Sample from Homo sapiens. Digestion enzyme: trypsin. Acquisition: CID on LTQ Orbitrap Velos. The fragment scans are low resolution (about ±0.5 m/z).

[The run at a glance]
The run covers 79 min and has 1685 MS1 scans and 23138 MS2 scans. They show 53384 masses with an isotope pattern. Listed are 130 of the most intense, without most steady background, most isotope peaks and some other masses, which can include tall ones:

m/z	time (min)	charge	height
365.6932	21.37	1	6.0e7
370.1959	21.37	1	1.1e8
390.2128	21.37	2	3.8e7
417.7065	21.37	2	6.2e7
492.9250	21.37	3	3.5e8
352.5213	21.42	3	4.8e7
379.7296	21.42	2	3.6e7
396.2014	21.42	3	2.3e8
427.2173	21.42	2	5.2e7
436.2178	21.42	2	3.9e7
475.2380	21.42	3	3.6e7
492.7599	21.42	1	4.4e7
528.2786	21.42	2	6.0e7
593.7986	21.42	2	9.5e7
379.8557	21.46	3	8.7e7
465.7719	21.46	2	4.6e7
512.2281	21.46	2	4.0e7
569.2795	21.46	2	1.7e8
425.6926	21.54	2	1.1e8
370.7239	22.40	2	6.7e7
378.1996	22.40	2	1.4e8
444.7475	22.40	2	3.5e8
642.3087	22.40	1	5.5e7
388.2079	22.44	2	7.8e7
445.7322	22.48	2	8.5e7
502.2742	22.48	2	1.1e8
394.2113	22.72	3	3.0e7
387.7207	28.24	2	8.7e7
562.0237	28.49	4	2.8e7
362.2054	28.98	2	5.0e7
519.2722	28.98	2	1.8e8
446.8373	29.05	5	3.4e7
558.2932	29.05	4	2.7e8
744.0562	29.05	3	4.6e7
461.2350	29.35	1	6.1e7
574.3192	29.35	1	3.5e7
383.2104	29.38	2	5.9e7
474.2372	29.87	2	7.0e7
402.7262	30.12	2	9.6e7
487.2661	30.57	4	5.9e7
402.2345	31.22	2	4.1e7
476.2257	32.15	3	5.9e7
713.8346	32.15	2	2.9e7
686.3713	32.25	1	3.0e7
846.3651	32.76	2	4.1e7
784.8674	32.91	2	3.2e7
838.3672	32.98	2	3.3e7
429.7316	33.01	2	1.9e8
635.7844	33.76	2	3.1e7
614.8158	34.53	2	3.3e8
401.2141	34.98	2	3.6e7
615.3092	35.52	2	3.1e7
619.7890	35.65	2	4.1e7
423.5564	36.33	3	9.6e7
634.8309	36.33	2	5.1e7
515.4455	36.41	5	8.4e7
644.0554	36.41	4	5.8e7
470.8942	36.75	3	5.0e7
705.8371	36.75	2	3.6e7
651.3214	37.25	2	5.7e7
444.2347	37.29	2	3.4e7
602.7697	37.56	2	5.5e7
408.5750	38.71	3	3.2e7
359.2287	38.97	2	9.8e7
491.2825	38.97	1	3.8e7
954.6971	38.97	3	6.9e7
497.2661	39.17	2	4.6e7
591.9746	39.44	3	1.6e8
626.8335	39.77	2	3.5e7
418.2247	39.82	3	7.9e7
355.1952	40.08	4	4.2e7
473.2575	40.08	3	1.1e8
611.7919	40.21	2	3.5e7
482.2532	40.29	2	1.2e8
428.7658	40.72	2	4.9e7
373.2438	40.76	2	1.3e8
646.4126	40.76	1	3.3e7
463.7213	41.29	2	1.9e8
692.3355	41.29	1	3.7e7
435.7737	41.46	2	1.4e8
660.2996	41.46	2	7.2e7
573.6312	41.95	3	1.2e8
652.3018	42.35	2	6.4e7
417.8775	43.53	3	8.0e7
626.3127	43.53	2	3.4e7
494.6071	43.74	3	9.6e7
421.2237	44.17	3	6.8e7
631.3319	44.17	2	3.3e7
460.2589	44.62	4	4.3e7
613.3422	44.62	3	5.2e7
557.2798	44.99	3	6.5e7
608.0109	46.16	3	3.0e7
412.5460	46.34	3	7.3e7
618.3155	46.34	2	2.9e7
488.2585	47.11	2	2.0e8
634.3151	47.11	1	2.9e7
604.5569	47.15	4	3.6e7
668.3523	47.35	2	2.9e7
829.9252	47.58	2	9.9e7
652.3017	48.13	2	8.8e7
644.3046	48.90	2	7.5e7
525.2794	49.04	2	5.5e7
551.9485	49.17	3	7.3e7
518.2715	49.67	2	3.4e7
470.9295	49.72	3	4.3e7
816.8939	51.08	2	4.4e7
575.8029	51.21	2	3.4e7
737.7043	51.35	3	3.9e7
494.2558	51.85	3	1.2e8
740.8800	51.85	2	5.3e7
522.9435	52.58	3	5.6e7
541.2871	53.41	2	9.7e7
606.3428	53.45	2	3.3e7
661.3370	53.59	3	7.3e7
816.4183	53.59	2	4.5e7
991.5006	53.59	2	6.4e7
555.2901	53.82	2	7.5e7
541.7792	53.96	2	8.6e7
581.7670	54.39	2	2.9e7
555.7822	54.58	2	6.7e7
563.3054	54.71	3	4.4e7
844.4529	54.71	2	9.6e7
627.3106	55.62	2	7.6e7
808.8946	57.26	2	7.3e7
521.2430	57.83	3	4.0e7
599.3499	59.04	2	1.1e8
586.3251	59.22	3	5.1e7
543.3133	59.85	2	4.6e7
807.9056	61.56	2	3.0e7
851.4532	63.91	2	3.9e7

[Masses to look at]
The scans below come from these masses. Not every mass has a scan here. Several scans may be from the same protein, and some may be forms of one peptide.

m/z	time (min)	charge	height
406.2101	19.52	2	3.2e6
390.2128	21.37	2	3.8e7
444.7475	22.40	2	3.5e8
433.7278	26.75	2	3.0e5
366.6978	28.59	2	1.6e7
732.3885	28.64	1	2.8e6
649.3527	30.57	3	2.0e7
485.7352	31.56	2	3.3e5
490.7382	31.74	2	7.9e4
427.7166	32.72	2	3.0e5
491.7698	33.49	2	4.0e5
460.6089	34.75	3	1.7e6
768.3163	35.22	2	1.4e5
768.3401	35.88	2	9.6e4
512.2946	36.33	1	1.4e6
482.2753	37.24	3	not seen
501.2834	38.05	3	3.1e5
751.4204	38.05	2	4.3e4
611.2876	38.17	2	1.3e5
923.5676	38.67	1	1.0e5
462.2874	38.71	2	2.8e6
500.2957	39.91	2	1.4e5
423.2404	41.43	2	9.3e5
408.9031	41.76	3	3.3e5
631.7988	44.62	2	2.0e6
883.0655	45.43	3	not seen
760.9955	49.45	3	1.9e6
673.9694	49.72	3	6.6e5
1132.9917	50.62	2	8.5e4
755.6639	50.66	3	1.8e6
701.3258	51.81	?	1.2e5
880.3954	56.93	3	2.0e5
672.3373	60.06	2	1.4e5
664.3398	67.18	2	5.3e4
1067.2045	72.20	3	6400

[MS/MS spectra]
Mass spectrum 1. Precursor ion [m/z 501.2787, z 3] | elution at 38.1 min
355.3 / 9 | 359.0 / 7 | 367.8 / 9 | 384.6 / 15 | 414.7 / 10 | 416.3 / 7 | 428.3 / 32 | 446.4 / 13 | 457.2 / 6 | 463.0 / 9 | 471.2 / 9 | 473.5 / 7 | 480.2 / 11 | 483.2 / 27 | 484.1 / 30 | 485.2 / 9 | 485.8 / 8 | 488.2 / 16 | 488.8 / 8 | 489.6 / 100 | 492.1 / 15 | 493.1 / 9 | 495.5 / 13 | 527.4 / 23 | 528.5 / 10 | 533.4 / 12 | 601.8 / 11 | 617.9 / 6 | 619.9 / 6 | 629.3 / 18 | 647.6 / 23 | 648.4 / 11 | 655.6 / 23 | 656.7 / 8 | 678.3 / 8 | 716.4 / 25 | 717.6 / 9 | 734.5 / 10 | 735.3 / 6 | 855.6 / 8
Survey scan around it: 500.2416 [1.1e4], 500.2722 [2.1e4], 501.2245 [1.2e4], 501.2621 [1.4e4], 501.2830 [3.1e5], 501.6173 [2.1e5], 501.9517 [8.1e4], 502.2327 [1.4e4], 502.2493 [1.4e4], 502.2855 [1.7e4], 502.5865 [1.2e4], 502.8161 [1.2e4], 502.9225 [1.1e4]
Candidates:
1. KIDAVQLSNSTVAR	0.99
From: Zinc finger BED domain-containing protein 5 (ZBED5, Q49AG3)
Interpreted peaks:
m/z 428.3: b4 or b8^2
m/z 527.4: b5
m/z 655.6: b6 or b13-H2O^2
m/z 647.6: y6
m/z 446.4: y4
m/z 495.5: precursor-H2O^3
m/z 533.4: y5
m/z 648.4: y6 M+1
m/z 734.5: y7
m/z 528.5: b5 M+1
m/z 367.8: y7^2
m/z 855.6: b8
m/z 359.0: y7-H2O^2
m/z 619.9: b12-H2O^2

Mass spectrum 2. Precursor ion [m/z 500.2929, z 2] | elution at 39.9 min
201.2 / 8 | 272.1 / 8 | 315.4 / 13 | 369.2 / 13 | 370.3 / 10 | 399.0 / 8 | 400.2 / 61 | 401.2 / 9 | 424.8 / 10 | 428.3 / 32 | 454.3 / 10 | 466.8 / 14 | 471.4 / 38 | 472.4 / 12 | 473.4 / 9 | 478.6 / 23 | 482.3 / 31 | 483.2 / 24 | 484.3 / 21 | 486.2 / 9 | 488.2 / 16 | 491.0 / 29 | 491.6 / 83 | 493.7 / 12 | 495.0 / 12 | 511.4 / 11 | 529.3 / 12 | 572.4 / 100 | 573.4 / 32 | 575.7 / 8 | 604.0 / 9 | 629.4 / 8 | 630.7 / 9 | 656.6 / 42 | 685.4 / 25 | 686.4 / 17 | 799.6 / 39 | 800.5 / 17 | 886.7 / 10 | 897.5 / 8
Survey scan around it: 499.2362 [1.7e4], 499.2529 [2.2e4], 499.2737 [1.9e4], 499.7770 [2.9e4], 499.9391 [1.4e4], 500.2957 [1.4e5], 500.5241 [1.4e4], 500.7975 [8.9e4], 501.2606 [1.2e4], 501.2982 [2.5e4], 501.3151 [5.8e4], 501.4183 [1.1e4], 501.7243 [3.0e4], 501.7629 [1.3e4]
Candidates:
1. LSNITPNIK	0.99
From: Zinc finger BED domain-containing protein 5 (ZBED5, Q49AG3)
Interpreted peaks:
m/z 572.4: y5
m/z 491.6: precursor-H2O^2
m/z 400.2: y7^2
m/z 799.6: y7
m/z 471.4: y4
m/z 428.3: b4
m/z 573.4: y5 M+1
m/z 685.4: y6
m/z 800.5: y7 M+1
m/z 472.4: y4 M+1
m/z 529.3: b5
m/z 511.4: b5-H2O
m/z 454.3: y4-NH3
m/z 886.7: y8
m/z 201.2: b2

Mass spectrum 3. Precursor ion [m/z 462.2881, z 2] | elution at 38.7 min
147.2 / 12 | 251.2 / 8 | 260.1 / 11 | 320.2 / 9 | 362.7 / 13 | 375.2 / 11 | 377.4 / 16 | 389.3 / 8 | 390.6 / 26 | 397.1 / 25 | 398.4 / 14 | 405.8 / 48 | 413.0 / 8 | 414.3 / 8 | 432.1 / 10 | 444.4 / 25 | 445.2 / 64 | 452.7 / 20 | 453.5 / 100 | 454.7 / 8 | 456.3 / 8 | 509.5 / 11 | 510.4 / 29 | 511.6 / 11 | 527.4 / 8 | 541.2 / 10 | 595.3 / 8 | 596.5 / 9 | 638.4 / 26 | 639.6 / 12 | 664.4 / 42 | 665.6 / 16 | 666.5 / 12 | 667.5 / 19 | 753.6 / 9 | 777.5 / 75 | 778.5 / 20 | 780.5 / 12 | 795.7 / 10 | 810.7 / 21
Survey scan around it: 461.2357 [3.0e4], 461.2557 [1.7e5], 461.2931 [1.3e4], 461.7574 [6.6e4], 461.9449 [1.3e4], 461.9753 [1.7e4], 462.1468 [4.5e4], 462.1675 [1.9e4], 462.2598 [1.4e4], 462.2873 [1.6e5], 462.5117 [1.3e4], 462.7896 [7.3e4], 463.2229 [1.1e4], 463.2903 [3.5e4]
Candidates:
1. LGDKLHIK	0.99
From: Myeloid leukemia factor 1 (MLF1, P58340)
Interpreted peaks:
m/z 453.5: precursor-H2O^2
m/z 777.5: b7
m/z 405.8: y7^2
m/z 664.4: b6
m/z 510.4: y4
m/z 638.4: y5
m/z 810.7: y7
m/z 778.5: b7 M+1
m/z 377.4: y6^2
m/z 665.6: b6 M+1
m/z 147.2: y1
m/z 260.1: y2
m/z 511.6: y4 M+1
m/z 509.5: b5-H2O
m/z 753.6: y6
m/z 527.4: b5
m/z 414.3: b4

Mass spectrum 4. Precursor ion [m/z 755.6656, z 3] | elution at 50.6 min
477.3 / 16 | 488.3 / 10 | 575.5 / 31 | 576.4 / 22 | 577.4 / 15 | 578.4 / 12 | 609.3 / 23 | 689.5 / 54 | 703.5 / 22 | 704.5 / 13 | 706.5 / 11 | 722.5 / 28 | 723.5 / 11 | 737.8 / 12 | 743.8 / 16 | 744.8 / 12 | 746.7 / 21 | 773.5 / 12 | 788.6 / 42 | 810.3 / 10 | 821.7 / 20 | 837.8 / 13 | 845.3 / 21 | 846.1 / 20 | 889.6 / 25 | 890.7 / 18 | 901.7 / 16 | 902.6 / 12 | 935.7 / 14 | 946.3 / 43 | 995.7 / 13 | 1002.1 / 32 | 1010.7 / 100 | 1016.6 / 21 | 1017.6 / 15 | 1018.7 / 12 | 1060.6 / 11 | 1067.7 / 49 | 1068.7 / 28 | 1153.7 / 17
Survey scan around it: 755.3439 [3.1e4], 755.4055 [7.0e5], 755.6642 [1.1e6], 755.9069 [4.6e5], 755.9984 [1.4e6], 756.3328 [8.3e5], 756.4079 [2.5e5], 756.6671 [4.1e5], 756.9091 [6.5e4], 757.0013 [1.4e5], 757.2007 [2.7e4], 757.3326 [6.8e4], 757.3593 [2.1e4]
Candidates:
1. MNESDAHAFDEEWQSEVLK	0.99
From: Myeloid leukemia factor 1 (MLF1, P58340)
Interpreted peaks:
m/z 1010.7: y17^2
m/z 1067.7: y18^2
m/z 946.3: y16^2
m/z 575.5: y5
m/z 889.6: y7 or b15^2
m/z 703.5: y6
m/z 845.3: y14^2
m/z 704.5: y6 M+1
m/z 488.3: y4

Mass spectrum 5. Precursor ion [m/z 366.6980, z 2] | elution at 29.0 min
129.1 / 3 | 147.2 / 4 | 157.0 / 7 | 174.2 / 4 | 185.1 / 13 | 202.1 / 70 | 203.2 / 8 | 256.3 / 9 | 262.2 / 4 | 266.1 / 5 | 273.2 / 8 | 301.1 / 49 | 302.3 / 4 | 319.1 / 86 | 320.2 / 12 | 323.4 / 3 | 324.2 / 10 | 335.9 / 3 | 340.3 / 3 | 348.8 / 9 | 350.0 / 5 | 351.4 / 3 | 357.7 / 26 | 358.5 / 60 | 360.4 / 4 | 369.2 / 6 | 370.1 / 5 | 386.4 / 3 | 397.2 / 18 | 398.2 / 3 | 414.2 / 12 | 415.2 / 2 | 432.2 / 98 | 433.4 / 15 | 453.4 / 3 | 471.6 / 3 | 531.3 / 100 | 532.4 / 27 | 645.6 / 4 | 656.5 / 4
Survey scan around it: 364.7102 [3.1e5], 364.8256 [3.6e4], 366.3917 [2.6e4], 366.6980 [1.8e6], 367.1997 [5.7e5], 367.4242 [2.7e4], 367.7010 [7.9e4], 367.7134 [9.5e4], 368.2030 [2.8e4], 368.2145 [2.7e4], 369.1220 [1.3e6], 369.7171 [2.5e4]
Candidates:
1. SNVLGDK	0.99
From: Myeloid leukemia factor 1 (MLF1, P58340)
Interpreted peaks:
m/z 531.3: y5
m/z 432.2: y4
m/z 319.1: y3
m/z 202.1: b2
m/z 301.1: b3
m/z 532.4: y5 M+1
m/z 357.7: precursor-H2O^2
m/z 397.2: b4-NH3
m/z 433.4: y4 M+1
m/z 185.1: b2-NH3
m/z 414.2: b4
m/z 273.2: a3
m/z 266.1: y5^2
m/z 147.2: y1
m/z 262.2: y2
m/z 174.2: a2
m/z 453.4: b5-H2O
m/z 129.1: y1-H2O
m/z 398.2: b4-NH3 M+1

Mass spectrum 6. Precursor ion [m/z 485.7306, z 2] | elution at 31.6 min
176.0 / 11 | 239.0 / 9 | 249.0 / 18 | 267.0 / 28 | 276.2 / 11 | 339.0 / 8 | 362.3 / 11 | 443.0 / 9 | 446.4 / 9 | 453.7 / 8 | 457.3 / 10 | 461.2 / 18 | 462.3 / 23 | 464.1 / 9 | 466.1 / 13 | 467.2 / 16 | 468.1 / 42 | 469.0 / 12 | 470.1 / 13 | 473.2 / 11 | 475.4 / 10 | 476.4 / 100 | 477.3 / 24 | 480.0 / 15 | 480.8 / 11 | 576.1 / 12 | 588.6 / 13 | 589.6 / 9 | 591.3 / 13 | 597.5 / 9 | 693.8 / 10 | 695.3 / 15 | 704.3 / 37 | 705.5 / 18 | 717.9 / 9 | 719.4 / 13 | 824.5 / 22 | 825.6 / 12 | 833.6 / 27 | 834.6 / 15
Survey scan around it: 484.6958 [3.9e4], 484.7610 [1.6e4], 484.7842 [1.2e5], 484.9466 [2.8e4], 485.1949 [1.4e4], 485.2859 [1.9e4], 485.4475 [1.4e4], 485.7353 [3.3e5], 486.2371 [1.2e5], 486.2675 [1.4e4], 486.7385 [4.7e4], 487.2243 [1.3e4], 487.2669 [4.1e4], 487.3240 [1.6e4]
Candidates:
1. HEIEWEK	0.99
From: Zinc finger BED domain-containing protein 5 (ZBED5, Q49AG3)
Interpreted peaks:
m/z 476.4: precursor-H2O^2
m/z 704.3: y5
m/z 267.0: b2
m/z 833.6: y6
m/z 462.3: y3
m/z 824.5: b6
m/z 249.0: b2-H2O
m/z 705.5: y5 M+1
m/z 695.3: b5
m/z 834.6: y6 M+1
m/z 591.3: y4
m/z 825.6: b6 M+1
m/z 276.2: y2
m/z 362.3: b3-H2O

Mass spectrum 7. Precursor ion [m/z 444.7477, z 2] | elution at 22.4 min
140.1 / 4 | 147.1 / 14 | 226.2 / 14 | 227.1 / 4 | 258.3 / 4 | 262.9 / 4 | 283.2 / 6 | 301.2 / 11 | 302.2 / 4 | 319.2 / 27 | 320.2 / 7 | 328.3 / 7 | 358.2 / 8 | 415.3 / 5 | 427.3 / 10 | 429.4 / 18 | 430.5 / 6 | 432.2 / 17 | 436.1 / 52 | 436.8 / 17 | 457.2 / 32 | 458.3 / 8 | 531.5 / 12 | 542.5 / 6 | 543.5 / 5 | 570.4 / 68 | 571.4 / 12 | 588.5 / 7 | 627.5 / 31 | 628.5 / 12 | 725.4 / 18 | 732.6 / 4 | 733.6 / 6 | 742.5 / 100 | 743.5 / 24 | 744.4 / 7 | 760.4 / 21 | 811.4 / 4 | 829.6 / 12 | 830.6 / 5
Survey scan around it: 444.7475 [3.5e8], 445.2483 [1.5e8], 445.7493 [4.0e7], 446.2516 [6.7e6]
Compared with scan 5, this peptide measures about 156.10 Da heavier. Shared peaks include that scan's y1, y3, y4 and y5. Shifted by that mass: that scan's b2 to 358.2 (b3 here), b3 to 457.2 (b4 here), b4 to 570.4 (b5 here).
Candidates:
1. RSNVLGDK	0.99
From: Myeloid leukemia factor 1 (MLF1, P58340)
Interpreted peaks:
m/z 742.5: b7
m/z 570.4: b5
m/z 436.1: precursor-H2O^2
m/z 457.2: b4
m/z 627.5: b6
m/z 319.2: y3
m/z 743.5: b7 M+1
m/z 725.4: b7-NH3
m/z 432.2: y4
m/z 226.2: b2-H2O
m/z 147.1: y1
m/z 571.4: b5 M+1
m/z 628.5: b6 M+1
m/z 531.5: y5
m/z 301.2: y3-H2O
m/z 358.2: b3
m/z 458.3: b4 M+1
m/z 542.5: a5
m/z 415.3: y4-NH3

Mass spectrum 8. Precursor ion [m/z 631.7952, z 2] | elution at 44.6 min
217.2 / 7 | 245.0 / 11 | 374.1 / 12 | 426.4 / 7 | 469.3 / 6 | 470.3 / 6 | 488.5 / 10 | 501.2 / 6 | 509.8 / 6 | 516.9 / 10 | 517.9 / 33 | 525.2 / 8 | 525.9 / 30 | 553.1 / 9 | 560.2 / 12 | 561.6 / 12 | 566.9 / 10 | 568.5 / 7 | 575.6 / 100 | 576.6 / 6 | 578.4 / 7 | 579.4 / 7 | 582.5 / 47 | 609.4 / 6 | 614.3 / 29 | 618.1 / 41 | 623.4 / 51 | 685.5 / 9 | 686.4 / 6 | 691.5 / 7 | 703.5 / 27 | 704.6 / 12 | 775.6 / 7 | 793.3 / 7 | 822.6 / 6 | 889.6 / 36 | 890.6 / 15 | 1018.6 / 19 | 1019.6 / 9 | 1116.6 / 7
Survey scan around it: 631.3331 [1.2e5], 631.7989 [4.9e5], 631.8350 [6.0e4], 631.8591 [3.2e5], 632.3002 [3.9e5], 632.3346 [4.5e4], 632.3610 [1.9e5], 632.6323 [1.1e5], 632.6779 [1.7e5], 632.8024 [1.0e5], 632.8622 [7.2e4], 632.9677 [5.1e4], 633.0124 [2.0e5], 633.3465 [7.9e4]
Against scan 4, the neutral mass is about 1002.40 Da lighter. Shared peaks include scan 4's y4, y5 and y6. Moved by the same mass, divided by the ion's charge: that scan's y17^2 to 509.8 (y8^2 here).
Candidates:
1. DEEWQSEVLK	0.99
From: Myeloid leukemia factor 1 (MLF1, P58340)
Interpreted peaks:
m/z 575.6: y5
m/z 889.6: y7
m/z 703.5: y6
m/z 1018.6: y8
m/z 890.6: y7 M+1
m/z 560.2: b4
m/z 704.6: y6 M+1
m/z 374.1: b3
m/z 245.0: b2
m/z 488.5: y4
m/z 1019.6: y8 M+1
m/z 685.5: y6-H2O
m/z 775.6: b6
m/z 1116.6: b9
m/z 217.2: a2
m/z 470.3: y4-H2O
m/z 509.8: y8^2
m/z 576.6: y5 M+1

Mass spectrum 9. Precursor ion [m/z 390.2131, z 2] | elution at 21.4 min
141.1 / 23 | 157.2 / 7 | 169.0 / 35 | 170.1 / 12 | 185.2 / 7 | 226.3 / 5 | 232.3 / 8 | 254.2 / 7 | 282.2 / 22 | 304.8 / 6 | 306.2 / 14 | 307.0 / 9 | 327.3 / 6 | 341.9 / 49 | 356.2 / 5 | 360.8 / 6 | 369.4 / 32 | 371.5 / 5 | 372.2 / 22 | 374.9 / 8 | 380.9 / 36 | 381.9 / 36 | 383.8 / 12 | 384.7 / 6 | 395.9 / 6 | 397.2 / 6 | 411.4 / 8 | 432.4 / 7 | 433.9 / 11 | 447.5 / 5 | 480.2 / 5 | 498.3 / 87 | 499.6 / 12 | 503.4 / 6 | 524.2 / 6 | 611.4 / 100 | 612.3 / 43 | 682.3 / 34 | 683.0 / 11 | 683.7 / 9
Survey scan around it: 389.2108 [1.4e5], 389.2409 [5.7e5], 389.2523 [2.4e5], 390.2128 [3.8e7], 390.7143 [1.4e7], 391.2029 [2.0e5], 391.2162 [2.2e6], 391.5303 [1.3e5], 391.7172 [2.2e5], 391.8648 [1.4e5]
Candidates:
1. PAIEHGR	0.99
From: Myeloid leukemia factor 1 (MLF1, P58340)
Interpreted peaks:
m/z 611.4: y5
m/z 498.3: y4
m/z 341.9: y6^2
m/z 612.3: y5 M+1
m/z 380.9: precursor-H2O^2
m/z 169.0: b2
m/z 682.3: y6
m/z 369.4: y3
m/z 141.1: a2
m/z 282.2: b3
m/z 306.2: y5^2
m/z 411.4: b4
m/z 232.3: y2
m/z 254.2: a3
m/z 157.2: y1-H2O
m/z 480.2: y4-H2O

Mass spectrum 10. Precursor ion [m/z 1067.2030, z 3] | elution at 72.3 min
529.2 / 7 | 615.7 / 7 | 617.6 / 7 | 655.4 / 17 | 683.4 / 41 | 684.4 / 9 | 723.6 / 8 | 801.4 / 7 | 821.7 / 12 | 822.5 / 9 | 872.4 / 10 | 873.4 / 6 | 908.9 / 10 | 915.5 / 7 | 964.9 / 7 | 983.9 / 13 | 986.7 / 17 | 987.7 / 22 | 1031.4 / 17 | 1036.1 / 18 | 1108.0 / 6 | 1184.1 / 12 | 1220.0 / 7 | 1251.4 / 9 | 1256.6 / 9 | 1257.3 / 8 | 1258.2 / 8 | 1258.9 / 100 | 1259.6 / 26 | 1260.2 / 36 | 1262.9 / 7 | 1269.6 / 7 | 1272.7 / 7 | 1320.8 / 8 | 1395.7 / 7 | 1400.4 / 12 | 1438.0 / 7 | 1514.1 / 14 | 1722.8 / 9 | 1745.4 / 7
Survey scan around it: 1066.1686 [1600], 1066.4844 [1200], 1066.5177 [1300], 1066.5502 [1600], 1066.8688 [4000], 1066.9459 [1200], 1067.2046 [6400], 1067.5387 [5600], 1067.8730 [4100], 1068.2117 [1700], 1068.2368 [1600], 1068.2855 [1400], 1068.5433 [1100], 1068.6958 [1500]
Candidates:
1. RNEVAIPPNAYDESWGQDGIWIASQ(+0.98)LLR	0.60
2. RNEVAIPPNAYDESWGQDGIWIASQLLR via the M+1 peak	0.05
3. other	0.35
From: TRAF-type zinc finger domain-containing protein 1 (TRAFD1, O14545), if the peptide is right
Interpreted peaks, taking the likeliest candidate:
m/z 1258.9: y22^2
m/z 683.4: b6
m/z 987.7: y8
m/z 655.4: a6
m/z 1400.4: b25^2
m/z 872.4: b15^2
m/z 1256.6: b22^2
m/z 684.4: b6 M+1
m/z 1272.7: y11
m/z 617.6: y5
m/z 964.9: b17^2
m/z 801.4: y7

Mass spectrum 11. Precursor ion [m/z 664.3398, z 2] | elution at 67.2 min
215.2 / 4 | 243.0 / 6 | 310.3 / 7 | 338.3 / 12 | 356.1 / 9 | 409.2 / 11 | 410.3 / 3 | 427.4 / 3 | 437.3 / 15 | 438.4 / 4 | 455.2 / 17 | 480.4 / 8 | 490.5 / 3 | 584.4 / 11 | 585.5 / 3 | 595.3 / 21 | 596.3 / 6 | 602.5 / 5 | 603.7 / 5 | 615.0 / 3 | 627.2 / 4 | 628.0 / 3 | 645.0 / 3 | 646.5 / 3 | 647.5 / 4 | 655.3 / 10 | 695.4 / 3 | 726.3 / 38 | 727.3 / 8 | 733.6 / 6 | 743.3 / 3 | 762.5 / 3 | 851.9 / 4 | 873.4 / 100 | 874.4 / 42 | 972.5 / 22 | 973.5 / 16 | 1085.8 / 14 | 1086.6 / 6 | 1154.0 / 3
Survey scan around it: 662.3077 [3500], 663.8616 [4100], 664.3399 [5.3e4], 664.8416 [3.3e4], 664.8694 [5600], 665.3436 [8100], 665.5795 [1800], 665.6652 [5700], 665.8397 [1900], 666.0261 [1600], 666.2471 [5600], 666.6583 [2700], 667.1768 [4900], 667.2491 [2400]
Candidates:
1. ELLVFMDSAFR	0.99
From: Zinc finger BED domain-containing protein 5 (ZBED5, Q49AG3)
Interpreted peaks:
m/z 873.4: y7
m/z 874.4: y7 M+1
m/z 726.3: y6
m/z 972.5: y8
m/z 595.3: y5
m/z 455.2: b4
m/z 973.5: y8 M+1
m/z 437.3: b4-H2O or y7^2
m/z 1085.8: y9
m/z 338.3: b3-H2O
m/z 584.4: b5-H2O
m/z 655.3: precursor-H2O^2
m/z 356.1: b3
m/z 727.3: y6 M+1
m/z 480.4: y4
m/z 1086.6: y9 M+1
m/z 733.6: b6
m/z 243.0: b2
m/z 596.3: y5 M+1
m/z 602.5: b5
m/z 215.2: a2
m/z 585.5: b5-H2O M+1
m/z 427.4: a4

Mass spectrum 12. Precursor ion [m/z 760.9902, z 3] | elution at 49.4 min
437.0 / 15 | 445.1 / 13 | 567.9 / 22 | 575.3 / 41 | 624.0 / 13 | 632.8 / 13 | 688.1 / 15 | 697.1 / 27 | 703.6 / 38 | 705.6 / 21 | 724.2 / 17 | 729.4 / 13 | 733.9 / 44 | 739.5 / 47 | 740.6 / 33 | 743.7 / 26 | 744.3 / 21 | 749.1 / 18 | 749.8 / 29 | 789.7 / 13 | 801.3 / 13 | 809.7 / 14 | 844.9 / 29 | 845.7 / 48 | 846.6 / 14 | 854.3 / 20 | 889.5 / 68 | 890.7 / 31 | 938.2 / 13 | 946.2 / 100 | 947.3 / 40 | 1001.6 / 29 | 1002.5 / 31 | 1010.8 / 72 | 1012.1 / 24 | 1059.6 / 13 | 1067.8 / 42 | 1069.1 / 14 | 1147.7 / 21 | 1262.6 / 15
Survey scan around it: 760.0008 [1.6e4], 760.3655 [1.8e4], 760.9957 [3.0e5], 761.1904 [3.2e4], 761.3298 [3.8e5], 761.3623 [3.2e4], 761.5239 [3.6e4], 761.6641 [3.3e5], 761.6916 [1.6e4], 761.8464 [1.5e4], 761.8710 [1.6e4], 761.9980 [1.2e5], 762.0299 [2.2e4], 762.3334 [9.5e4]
Against scan 4, the neutral mass is about 15.97 Da heavier. Shared peaks include that scan's y5, y6, y16^2 and y17^2.
Candidates:
1. M(+15.99)NESDAHAFDEEWQSEVLK	0.99
From: Myeloid leukemia factor 1 (MLF1, P58340)
Interpreted peaks:
m/z 946.2: y16^2
m/z 1010.8: y17^2
m/z 889.5: y7
m/z 1067.8: y18^2 or b18^2
m/z 575.3: y5
m/z 703.6: y6
m/z 890.7: y7 M+1
m/z 1001.6: y8-NH3 or y17-H2O^2
m/z 844.9: y14^2 or b14-H2O^2
m/z 697.1: b12^2
m/z 567.9: b10^2
m/z 705.6: y11^2
m/z 1147.7: y9
m/z 854.3: b14^2 or b8-H2O
m/z 1262.6: y10
m/z 688.1: b12-H2O^2
m/z 437.0: b8^2
m/z 809.7: y13^2
m/z 801.3: b7
m/z 789.7: b13^2

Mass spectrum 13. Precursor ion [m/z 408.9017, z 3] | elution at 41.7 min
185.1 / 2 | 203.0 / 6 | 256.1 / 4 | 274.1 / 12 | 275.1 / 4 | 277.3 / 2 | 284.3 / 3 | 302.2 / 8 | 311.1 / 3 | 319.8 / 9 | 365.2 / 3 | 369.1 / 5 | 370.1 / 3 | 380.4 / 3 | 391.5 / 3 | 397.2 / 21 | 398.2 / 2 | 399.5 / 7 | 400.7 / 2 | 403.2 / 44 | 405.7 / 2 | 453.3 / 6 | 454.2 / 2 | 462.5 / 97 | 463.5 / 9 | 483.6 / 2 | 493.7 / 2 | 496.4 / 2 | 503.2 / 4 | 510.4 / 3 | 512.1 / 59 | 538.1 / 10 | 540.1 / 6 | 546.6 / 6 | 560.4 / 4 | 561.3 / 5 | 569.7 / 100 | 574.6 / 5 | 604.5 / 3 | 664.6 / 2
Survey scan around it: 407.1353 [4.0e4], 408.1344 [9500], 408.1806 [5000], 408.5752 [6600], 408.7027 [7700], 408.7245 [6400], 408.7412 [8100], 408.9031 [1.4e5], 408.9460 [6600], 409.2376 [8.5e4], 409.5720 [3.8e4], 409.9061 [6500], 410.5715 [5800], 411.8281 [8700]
Candidates:
1. SN(+0.98)VLGDKLHIK	0.99
From: Myeloid leukemia factor 1 (MLF1, P58340)
Interpreted peaks:
m/z 569.7: y10^2
m/z 462.5: y8^2
m/z 512.1: y9^2
m/z 403.2: precursor-H2O^3
m/z 397.2: y3 or b4-H2O
m/z 274.1: a3
m/z 319.8: y5^2
m/z 302.2: b3
m/z 203.0: b2
m/z 510.4: y4

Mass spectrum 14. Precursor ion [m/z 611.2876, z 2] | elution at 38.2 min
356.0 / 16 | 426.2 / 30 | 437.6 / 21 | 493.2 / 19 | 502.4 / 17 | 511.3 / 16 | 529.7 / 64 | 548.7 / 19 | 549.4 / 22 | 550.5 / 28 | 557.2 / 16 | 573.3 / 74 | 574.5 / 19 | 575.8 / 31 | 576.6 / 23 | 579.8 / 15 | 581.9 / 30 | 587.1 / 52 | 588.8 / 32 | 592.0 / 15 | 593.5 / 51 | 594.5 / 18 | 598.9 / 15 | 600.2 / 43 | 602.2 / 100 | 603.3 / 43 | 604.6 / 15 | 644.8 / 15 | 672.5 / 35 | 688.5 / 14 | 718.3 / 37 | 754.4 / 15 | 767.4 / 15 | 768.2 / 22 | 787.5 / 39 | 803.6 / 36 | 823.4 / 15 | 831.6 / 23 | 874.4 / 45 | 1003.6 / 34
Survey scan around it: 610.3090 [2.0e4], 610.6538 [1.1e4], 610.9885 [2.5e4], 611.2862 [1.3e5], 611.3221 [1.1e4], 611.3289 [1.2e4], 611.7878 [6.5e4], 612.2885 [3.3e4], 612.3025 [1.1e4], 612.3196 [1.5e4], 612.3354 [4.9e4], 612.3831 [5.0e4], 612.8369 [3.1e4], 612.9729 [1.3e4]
Candidates:
1. AFESDVFHNR	0.99
From: TRAF-type zinc finger domain-containing protein 1 (TRAFD1, O14545)
Interpreted peaks:
m/z 602.2: precursor-H2O^2
m/z 573.3: y4
m/z 874.4: y7
m/z 787.5: y6
m/z 672.5: y5
m/z 1003.6: y8
m/z 575.8: y9^2
m/z 426.2: y3
m/z 550.5: b5
m/z 502.4: y8^2

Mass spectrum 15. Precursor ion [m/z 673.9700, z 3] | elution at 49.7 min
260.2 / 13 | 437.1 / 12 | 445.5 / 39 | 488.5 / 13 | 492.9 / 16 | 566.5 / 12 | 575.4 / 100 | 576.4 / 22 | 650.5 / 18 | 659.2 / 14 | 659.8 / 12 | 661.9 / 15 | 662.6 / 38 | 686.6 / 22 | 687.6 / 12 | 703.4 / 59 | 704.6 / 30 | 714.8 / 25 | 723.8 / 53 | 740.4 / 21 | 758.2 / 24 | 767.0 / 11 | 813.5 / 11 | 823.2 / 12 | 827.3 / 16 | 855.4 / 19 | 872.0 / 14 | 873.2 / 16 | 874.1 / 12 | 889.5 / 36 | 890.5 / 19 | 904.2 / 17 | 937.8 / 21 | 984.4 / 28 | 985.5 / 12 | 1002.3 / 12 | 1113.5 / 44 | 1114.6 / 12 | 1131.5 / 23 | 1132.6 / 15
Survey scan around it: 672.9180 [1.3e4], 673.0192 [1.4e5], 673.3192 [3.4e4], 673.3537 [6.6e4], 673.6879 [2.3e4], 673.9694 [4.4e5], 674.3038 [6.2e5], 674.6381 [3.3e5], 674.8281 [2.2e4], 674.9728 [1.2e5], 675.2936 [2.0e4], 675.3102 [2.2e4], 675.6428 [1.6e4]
Compared with scan 8, the neutral mass is about 757.31 Da heavier. Recurring here: scan 8's y5, y6 and y7. Moved by the same mass: scan 8's b2 to 1002.3 (b9 here), b3 to 1131.5 (b10 here).
Candidates:
1. ESDAHAFDEEWQSEVLK	0.99
From: Myeloid leukemia factor 1 (MLF1, P58340)
Interpreted peaks:
m/z 575.4: y5
m/z 703.4: y6
m/z 1113.5: b10-H2O
m/z 445.5: y7^2
m/z 889.5: y7
m/z 704.6: y6 M+1
m/z 984.4: b9-H2O
m/z 714.8: b12-NH3^2 or b12-H2O^2
m/z 1131.5: b10
m/z 576.4: y5 M+1
m/z 740.4: b7-H2O
m/z 855.4: b8-H2O
m/z 890.5: y7 M+1
m/z 650.5: b11-H2O^2
m/z 492.9: b9-H2O^2
m/z 1132.6: b10 M+1
m/z 872.0: b15-H2O^2
m/z 659.2: b11^2
m/z 260.2: y2
m/z 437.1: b8^2
m/z 1114.6: b10-H2O M+1
m/z 566.5: b10^2
m/z 1002.3: b9
m/z 985.5: b9-H2O M+1
m/z 767.0: b13^2

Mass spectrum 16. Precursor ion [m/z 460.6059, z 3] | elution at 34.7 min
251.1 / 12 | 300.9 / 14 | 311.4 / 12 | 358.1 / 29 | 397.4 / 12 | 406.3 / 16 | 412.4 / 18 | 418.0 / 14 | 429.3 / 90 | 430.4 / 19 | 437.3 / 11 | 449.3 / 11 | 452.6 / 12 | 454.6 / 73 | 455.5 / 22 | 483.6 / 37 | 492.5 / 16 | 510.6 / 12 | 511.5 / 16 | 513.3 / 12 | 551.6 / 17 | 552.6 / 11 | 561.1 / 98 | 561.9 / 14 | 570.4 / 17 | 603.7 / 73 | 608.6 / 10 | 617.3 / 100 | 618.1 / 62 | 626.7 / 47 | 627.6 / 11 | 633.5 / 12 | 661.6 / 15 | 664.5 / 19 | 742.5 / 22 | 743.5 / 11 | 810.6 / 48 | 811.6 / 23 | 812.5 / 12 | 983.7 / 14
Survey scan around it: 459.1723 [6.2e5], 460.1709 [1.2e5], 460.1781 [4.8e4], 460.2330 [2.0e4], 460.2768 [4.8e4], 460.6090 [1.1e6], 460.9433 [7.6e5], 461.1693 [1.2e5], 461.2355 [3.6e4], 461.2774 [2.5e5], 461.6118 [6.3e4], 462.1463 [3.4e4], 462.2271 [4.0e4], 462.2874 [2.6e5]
Relative to scan 3, this peptide measures about 456.23 Da heavier. Recurring here: scan 3's y4 and y7. Moved by the same mass: scan 3's b5 to 983.7 (b9 here).
Candidates:
1. RSNVLGDKLHIK	0.99
From: Myeloid leukemia factor 1 (MLF1, P58340)
Interpreted peaks:
m/z 617.3: b11^2
m/z 561.1: b10^2
m/z 454.6: precursor-H2O^3
m/z 810.6: y7
m/z 483.6: b9-H2O^2
m/z 358.1: b3
m/z 811.6: y7 M+1
m/z 742.5: b7
m/z 570.4: b5
m/z 492.5: b9^2
m/z 983.7: b9
m/z 510.6: y4
m/z 397.4: y3
m/z 743.5: b7 M+1
m/z 608.6: b11-H2O^2

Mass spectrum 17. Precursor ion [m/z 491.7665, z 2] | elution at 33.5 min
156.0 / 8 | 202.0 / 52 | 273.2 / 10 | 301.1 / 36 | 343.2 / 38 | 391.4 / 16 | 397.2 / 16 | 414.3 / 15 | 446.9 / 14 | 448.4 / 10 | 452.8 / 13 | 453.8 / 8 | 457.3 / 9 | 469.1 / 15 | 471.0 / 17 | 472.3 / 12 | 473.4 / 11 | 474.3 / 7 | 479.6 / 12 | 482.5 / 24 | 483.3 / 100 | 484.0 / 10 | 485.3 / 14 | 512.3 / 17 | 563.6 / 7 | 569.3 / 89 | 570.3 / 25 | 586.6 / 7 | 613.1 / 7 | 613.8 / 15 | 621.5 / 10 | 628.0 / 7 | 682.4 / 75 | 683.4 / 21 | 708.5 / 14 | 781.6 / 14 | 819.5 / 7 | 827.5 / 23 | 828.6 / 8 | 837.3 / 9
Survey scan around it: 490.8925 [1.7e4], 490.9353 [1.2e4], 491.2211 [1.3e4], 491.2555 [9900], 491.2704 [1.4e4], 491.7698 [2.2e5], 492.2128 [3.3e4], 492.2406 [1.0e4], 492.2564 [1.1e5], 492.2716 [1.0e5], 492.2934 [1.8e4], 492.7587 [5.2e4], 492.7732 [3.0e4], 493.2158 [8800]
Against scan 5, the neutral mass is about 250.14 Da heavier. Shared peaks include scan 5's b2, b3 and b4. Shifted by that mass: scan 5's y1 to 397.2 (y3 here), y2 to 512.3 (y4 here), y3 to 569.3 (y5 here), y4 to 682.4 (y6 here), y5 to 781.6 (y7 here).
Candidates:
1. SNVLGDKLH	0.99
From: Myeloid leukemia factor 1 (MLF1, P58340)
Interpreted peaks:
m/z 483.3: precursor-H2O^2
m/z 569.3: y5
m/z 682.4: y6
m/z 202.0: b2
m/z 301.1: b3
m/z 570.3: y5 M+1
m/z 827.5: b8
m/z 683.4: y6 M+1
m/z 512.3: y4
m/z 397.2: y3
m/z 391.4: y7^2
m/z 414.3: b4
m/z 781.6: y7
m/z 448.4: y8^2
m/z 273.2: a3
m/z 156.0: y1
m/z 828.6: b8 M+1
m/z 586.6: b6

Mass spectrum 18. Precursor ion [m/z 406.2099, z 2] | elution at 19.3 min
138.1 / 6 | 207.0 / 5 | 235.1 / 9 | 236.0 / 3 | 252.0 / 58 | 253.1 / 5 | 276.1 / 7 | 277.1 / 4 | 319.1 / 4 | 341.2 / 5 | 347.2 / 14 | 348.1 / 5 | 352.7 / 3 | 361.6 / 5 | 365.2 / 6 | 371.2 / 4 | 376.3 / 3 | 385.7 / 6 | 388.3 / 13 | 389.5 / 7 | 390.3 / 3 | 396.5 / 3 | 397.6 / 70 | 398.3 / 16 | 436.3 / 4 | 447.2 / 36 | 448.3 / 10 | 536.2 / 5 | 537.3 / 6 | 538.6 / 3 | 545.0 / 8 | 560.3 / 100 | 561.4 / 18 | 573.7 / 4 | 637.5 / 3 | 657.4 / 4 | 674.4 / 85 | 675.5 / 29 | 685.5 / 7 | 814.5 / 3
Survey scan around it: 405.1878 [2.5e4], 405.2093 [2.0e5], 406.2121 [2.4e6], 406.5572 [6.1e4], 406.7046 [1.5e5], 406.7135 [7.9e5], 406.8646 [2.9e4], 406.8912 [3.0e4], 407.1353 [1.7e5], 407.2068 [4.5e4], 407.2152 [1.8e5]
Candidates:
1. HNLGNTR	0.99
From: Myeloid leukemia factor 1 (MLF1, P58340)
Interpreted peaks:
m/z 560.3: y5
m/z 674.4: y6
m/z 397.6: precursor-H2O^2
m/z 252.0: b2
m/z 447.2: y4
m/z 675.5: y6 M+1
m/z 561.4: y5 M+1
m/z 347.2: b3-H2O
m/z 448.3: y4 M+1
m/z 235.1: b2-NH3
m/z 276.1: y2
m/z 365.2: b3
m/z 536.2: b5
m/z 657.4: y6-NH3

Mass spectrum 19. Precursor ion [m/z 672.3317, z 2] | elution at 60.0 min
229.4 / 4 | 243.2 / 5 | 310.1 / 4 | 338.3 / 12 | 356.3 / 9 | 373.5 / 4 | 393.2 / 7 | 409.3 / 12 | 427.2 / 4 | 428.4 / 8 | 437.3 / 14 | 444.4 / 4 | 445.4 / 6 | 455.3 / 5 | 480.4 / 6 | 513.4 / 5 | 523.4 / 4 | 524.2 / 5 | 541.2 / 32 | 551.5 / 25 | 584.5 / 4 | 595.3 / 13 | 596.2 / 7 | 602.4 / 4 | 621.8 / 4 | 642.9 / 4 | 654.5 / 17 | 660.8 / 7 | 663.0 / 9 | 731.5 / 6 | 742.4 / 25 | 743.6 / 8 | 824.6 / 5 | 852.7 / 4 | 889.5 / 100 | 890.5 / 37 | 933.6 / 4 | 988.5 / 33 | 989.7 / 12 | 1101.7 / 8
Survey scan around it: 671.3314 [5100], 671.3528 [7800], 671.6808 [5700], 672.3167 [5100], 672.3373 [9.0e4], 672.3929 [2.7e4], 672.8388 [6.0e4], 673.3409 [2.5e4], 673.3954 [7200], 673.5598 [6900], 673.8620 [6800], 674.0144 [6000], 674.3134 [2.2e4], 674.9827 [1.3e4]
Against scan 11, this peptide measures about 15.98 Da heavier. The peaks in common include scan 11's b2, b3, b4, b5, y4 and y5. Moved by the same mass: scan 11's y6 to 742.4, y7 to 889.5, y8 to 988.5, y9 to 1101.7.
Candidates:
1. ELLVFM(+15.99)DSAFR	0.99
From: Zinc finger BED domain-containing protein 5 (ZBED5, Q49AG3)
Interpreted peaks:
m/z 889.5: y7
m/z 890.5: y7 M+1
m/z 988.5: y8
m/z 551.5: y9^2
m/z 742.4: y6
m/z 437.3: b4-H2O
m/z 595.3: y5
m/z 338.3: b3-H2O
m/z 989.7: y8 M+1
m/z 356.3: b3
m/z 743.6: y6 M+1
m/z 1101.7: y9
m/z 393.2: y3
m/z 445.4: y7^2
m/z 480.4: y4
m/z 731.5: b6-H2O
m/z 243.2: b2
m/z 455.3: b4
m/z 933.6: b8-H2O
m/z 602.4: b5
m/z 584.5: b5-H2O

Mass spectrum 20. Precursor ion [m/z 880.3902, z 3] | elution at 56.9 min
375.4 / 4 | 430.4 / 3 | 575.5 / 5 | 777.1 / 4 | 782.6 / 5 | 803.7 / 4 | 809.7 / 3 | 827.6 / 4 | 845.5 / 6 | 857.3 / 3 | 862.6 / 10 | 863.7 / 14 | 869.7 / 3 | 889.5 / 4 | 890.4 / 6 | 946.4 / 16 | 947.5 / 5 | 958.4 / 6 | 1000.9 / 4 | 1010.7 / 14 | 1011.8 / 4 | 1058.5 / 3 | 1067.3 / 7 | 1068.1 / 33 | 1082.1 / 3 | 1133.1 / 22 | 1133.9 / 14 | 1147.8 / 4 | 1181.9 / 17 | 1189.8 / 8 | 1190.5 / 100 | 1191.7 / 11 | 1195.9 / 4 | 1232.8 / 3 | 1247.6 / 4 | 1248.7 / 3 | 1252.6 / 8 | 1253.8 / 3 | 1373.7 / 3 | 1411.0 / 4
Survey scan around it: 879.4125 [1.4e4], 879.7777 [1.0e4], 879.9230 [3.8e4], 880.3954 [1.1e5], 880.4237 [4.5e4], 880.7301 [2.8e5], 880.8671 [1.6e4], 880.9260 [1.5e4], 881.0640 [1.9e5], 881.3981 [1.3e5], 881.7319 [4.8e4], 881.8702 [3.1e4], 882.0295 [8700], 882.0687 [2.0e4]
Compared with scan 4, this peptide measures about 374.17 Da heavier. Shared peaks include that scan's y5 and y17^2. Moved by the same mass, divided by the ion's charge: that scan's y16^2 to 1133.1 (y19^2 here).
Candidates:
1. FINMNESDAHAFDEEWQSEVLK	0.90
From: Myeloid leukemia factor 1 (MLF1, P58340)
Interpreted peaks:
m/z 1133.1: y19^2
m/z 1010.7: y17^2
m/z 1189.8: y20^2
m/z 575.5: y5
m/z 1147.8: y9
m/z 889.5: y7
m/z 375.4: b3
m/z 809.7: y13^2

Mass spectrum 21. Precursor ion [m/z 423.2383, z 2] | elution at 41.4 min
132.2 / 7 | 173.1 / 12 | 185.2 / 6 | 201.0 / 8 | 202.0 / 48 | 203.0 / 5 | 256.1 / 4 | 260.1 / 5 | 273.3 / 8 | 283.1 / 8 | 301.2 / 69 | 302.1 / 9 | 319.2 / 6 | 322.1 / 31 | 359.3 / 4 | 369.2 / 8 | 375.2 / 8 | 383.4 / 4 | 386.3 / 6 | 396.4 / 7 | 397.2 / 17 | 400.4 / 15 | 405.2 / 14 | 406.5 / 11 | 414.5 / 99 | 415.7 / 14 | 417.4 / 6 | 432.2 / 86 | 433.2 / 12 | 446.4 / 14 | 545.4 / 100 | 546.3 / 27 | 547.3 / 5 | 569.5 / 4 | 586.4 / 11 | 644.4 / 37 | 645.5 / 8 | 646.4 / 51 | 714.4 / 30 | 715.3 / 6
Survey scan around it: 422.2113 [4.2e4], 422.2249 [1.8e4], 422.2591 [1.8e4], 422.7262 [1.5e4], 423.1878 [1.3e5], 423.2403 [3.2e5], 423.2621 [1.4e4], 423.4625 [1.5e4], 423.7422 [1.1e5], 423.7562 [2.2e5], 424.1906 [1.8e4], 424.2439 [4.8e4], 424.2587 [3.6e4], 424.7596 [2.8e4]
Against scan 5, this peptide measures about 113.08 Da heavier. Shared peaks include that scan's b2 and b3. Shifted by that mass: scan 5's y1 to 260.1 (y2 here), y2 to 375.2 (y3 here), y3 to 432.2 (y4 here), y4 to 545.4 (y5 here), y5 to 644.4 (y6 here).
Candidates:
1. SNVLGDKL	0.99
From: Myeloid leukemia factor 1 (MLF1, P58340)
Interpreted peaks:
m/z 545.4: y5
m/z 414.5: precursor-H2O^2
m/z 432.2: y4
m/z 301.2: b3
m/z 202.0: b2
m/z 644.4: y6
m/z 714.4: b7
m/z 546.3: y5 M+1
m/z 397.2: b4-NH3
m/z 433.2: y4 M+1
m/z 586.4: b6
m/z 645.5: y6 M+1
m/z 283.1: b3-H2O
m/z 375.2: y3
m/z 396.4: b4-H2O
m/z 132.2: y1
m/z 715.3: b7 M+1
m/z 386.3: a4
m/z 185.2: b2-NH3
m/z 260.1: y2

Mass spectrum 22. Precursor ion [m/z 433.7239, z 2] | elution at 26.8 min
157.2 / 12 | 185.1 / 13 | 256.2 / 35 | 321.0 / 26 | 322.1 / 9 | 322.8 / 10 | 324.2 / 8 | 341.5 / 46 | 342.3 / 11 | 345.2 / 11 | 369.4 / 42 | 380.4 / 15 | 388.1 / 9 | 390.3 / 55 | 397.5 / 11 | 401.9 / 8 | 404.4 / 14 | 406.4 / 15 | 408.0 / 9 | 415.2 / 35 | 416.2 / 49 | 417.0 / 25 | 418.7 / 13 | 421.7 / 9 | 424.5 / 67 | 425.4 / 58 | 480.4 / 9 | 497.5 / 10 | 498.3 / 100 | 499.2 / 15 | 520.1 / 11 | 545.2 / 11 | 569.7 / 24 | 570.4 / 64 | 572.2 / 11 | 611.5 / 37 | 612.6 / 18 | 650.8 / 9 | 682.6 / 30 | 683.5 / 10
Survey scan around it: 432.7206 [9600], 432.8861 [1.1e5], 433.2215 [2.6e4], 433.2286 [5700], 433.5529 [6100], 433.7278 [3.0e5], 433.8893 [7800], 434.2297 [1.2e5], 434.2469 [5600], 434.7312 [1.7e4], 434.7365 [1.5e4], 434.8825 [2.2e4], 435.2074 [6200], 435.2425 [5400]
Compared with scan 9, the neutral mass is about 87.02 Da heavier. Recurring here: scan 9's y4, y5 and y6. Shifted by that mass: that scan's b2 to 256.2 (b3 here).
Candidates:
1. SPAIEHGR	0.99
From: Myeloid leukemia factor 1 (MLF1, P58340)
Interpreted peaks:
m/z 498.3: y4
m/z 424.5: precursor-H2O^2
m/z 390.3: y7^2
m/z 369.4: y3 or b4
m/z 611.5: y5
m/z 256.2: b3
m/z 682.6: y6
m/z 612.6: y5 M+1
m/z 499.2: y4 M+1
m/z 185.1: b2
m/z 157.2: a2 or y1-H2O
m/z 683.5: y6 M+1
m/z 480.4: b5-H2O or y4-H2O

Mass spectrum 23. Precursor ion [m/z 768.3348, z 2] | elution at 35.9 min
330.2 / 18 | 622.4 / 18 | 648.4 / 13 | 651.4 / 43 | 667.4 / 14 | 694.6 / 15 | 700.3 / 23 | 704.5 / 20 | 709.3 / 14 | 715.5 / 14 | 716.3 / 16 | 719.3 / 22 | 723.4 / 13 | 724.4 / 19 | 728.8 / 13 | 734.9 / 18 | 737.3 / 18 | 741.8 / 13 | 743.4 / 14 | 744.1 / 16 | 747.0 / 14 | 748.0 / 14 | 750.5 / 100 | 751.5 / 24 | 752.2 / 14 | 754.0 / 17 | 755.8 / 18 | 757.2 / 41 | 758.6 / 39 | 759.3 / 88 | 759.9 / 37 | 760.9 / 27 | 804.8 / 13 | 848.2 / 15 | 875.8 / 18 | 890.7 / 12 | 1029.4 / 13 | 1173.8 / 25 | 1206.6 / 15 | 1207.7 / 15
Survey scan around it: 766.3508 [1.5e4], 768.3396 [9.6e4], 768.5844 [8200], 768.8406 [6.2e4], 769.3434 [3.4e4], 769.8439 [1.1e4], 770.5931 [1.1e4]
Candidates:
1. SELPTDNSETVENT	0.60
2. other	0.40
From: 52 kDa repressor of the inhibitor of the protein kinase (THAP12, O43422), if the peptide is right
Interpreted peaks:
m/z 759.3: precursor-H2O^2
m/z 757.2: b7
m/z 1173.8: b11
m/z 330.2: b3
m/z 1206.6: y11

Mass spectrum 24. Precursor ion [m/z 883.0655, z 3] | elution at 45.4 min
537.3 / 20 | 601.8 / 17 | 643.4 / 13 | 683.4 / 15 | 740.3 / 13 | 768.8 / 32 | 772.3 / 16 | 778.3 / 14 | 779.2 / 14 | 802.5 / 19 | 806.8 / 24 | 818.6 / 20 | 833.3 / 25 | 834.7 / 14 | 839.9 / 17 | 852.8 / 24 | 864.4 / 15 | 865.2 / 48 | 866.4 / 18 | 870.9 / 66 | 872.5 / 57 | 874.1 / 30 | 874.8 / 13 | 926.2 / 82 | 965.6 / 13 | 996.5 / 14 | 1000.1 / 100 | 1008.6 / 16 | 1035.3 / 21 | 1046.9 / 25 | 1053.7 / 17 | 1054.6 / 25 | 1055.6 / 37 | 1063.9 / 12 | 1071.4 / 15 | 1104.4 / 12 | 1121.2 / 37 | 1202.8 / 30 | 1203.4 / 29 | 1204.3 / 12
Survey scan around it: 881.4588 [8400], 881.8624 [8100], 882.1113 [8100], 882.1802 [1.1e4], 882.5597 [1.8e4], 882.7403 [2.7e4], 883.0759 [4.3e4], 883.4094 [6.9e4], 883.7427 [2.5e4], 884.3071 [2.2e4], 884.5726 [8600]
Candidates:
1. EIYDQFGEEGLKGGAGGTDGQ(+0.98)GGTFR	0.80
2. other	0.20
From: DnaJ homolog subfamily B member 4 (DNAJB4, Q9UDY4), if the peptide is right
Interpreted peaks:
m/z 1000.1: y21^2
m/z 926.2: y20^2
m/z 1121.2: y23^2
m/z 768.8: y17^2
m/z 1203.4: y24^2
m/z 833.3: y18^2
m/z 537.3: y5
m/z 802.5: y24^3
m/z 778.3: b6-H2O
m/z 996.5: y10
m/z 740.3: y16^2
m/z 1063.9: y22^2

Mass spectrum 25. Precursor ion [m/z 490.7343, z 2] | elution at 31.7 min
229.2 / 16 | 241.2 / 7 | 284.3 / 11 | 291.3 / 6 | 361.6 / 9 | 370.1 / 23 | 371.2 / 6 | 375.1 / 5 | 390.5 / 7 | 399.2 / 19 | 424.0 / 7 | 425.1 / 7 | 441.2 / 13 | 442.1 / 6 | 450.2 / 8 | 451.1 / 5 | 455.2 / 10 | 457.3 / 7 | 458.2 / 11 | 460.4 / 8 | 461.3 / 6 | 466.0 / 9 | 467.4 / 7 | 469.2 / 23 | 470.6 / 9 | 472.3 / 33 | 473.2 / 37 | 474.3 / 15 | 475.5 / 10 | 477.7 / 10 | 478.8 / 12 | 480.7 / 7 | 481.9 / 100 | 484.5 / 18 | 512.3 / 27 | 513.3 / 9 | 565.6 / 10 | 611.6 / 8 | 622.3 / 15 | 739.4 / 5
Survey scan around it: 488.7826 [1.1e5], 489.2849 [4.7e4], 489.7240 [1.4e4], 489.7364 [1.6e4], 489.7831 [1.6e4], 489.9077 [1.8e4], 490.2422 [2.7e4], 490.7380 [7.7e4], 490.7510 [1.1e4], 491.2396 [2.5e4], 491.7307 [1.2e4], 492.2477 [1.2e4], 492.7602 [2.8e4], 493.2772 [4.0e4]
Candidates:
1. (-17.03)-QEEVIDHK	0.99
From: Protein CBFA2T3 (CBFA2T3, O75081)
Interpreted peaks:
m/z 481.9: precursor-H2O^2
m/z 512.3: y4
m/z 469.2: b4
m/z 370.1: b3
m/z 399.2: y3
m/z 441.2: a4
m/z 284.3: y2
m/z 513.3: y4 M+1
m/z 241.2: b2
m/z 371.2: b3 M+1

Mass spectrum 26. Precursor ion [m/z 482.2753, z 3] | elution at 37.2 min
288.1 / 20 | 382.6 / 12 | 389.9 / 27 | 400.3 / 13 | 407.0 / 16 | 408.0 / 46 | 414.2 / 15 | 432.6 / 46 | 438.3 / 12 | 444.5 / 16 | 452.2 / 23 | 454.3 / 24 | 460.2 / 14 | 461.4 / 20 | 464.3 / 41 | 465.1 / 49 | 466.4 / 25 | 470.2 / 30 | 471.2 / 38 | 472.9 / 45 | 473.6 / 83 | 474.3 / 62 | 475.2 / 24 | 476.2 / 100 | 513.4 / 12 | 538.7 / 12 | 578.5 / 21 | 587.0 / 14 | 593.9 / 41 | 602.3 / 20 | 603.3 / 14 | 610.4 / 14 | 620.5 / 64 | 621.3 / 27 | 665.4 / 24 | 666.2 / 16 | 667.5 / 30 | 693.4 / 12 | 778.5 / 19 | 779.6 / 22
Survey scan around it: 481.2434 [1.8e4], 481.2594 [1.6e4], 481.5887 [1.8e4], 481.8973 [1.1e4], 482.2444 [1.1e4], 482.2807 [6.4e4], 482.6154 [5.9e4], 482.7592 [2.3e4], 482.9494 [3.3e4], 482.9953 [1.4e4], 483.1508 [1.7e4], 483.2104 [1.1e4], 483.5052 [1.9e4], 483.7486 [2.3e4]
Candidates:
1. LKQDPPVIHELR	0.95
From: DnaJ homolog subfamily B member 4 (DNAJB4, Q9UDY4)
Interpreted peaks:
m/z 476.2: precursor-H2O^3
m/z 432.6: y7^2
m/z 667.5: y5
m/z 389.9: b7^2
m/z 288.1: y2
m/z 602.3: y10^2
m/z 778.5: b7
m/z 538.7: y9^2

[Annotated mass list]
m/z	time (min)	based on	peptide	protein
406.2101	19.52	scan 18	HNLGNTR	MLF1
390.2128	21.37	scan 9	PAIEHGR	MLF1
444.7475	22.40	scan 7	RSNVLGDK	MLF1
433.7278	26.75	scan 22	SPAIEHGR	MLF1
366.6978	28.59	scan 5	SNVLGDK	MLF1
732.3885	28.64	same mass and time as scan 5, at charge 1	SNVLGDK	MLF1
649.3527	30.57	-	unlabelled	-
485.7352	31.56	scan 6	HEIEWEK	ZBED5
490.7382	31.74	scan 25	(-17.03)-QEEVIDHK	CBFA2T3
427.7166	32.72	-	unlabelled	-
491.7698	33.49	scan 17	SNVLGDKLH	MLF1
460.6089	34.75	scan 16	RSNVLGDKLHIK	MLF1
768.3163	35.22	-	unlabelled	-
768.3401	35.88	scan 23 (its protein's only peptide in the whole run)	SELPTDNSETVENT (uncertain)	THAP12, if the peptide is right (rests on one peptide)
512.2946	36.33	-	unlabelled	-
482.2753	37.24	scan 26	LKQDPPVIHELR	DNAJB4
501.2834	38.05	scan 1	KIDAVQLSNSTVAR	ZBED5
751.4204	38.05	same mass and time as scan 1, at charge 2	KIDAVQLSNSTVAR	ZBED5
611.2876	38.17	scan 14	AFESDVFHNR	TRAFD1
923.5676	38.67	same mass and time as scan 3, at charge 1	LGDKLHIK	MLF1
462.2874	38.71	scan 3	LGDKLHIK	MLF1
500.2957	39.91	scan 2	LSNITPNIK	ZBED5
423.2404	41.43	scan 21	SNVLGDKL	MLF1
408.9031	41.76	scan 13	SN(+0.98)VLGDKLHIK	MLF1
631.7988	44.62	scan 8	DEEWQSEVLK	MLF1
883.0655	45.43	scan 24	EIYDQFGEEGLKGGAGGTDGQ(+0.98)GGTFR (uncertain)	DNAJB4, if the peptide is right
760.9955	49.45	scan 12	M(+15.99)NESDAHAFDEEWQSEVLK	MLF1
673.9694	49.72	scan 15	ESDAHAFDEEWQSEVLK	MLF1
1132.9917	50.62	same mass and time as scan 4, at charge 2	MNESDAHAFDEEWQSEVLK	MLF1
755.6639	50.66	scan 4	MNESDAHAFDEEWQSEVLK	MLF1
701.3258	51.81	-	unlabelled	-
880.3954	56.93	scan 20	FINMNESDAHAFDEEWQSEVLK	MLF1
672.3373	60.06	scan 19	ELLVFM(+15.99)DSAFR	ZBED5
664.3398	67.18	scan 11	ELLVFMDSAFR	ZBED5
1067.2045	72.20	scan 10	RNEVAIPPNAYDESWGQDGIWIASQ(+0.98)LLR (uncertain)	TRAFD1, if the peptide is right

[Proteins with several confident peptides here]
- Scans 1, 2, 6, 11 and 19: 4 peptides of Zinc finger BED domain-containing protein 5 (ZBED5, Q49AG3). These scans cover residues 237-250, 331-337, 450-460 and 672-680 of its 693 residues.
- Scans 3, 4, 5, 7, 8, 9, 12, 13, 15, 16, 17, 18, 20, 21 and 22: 14 peptides of Myeloid leukemia factor 1 (MLF1, P58340). These scans cover residues 184-205, 211-217 and 240-259 of its 268 residues.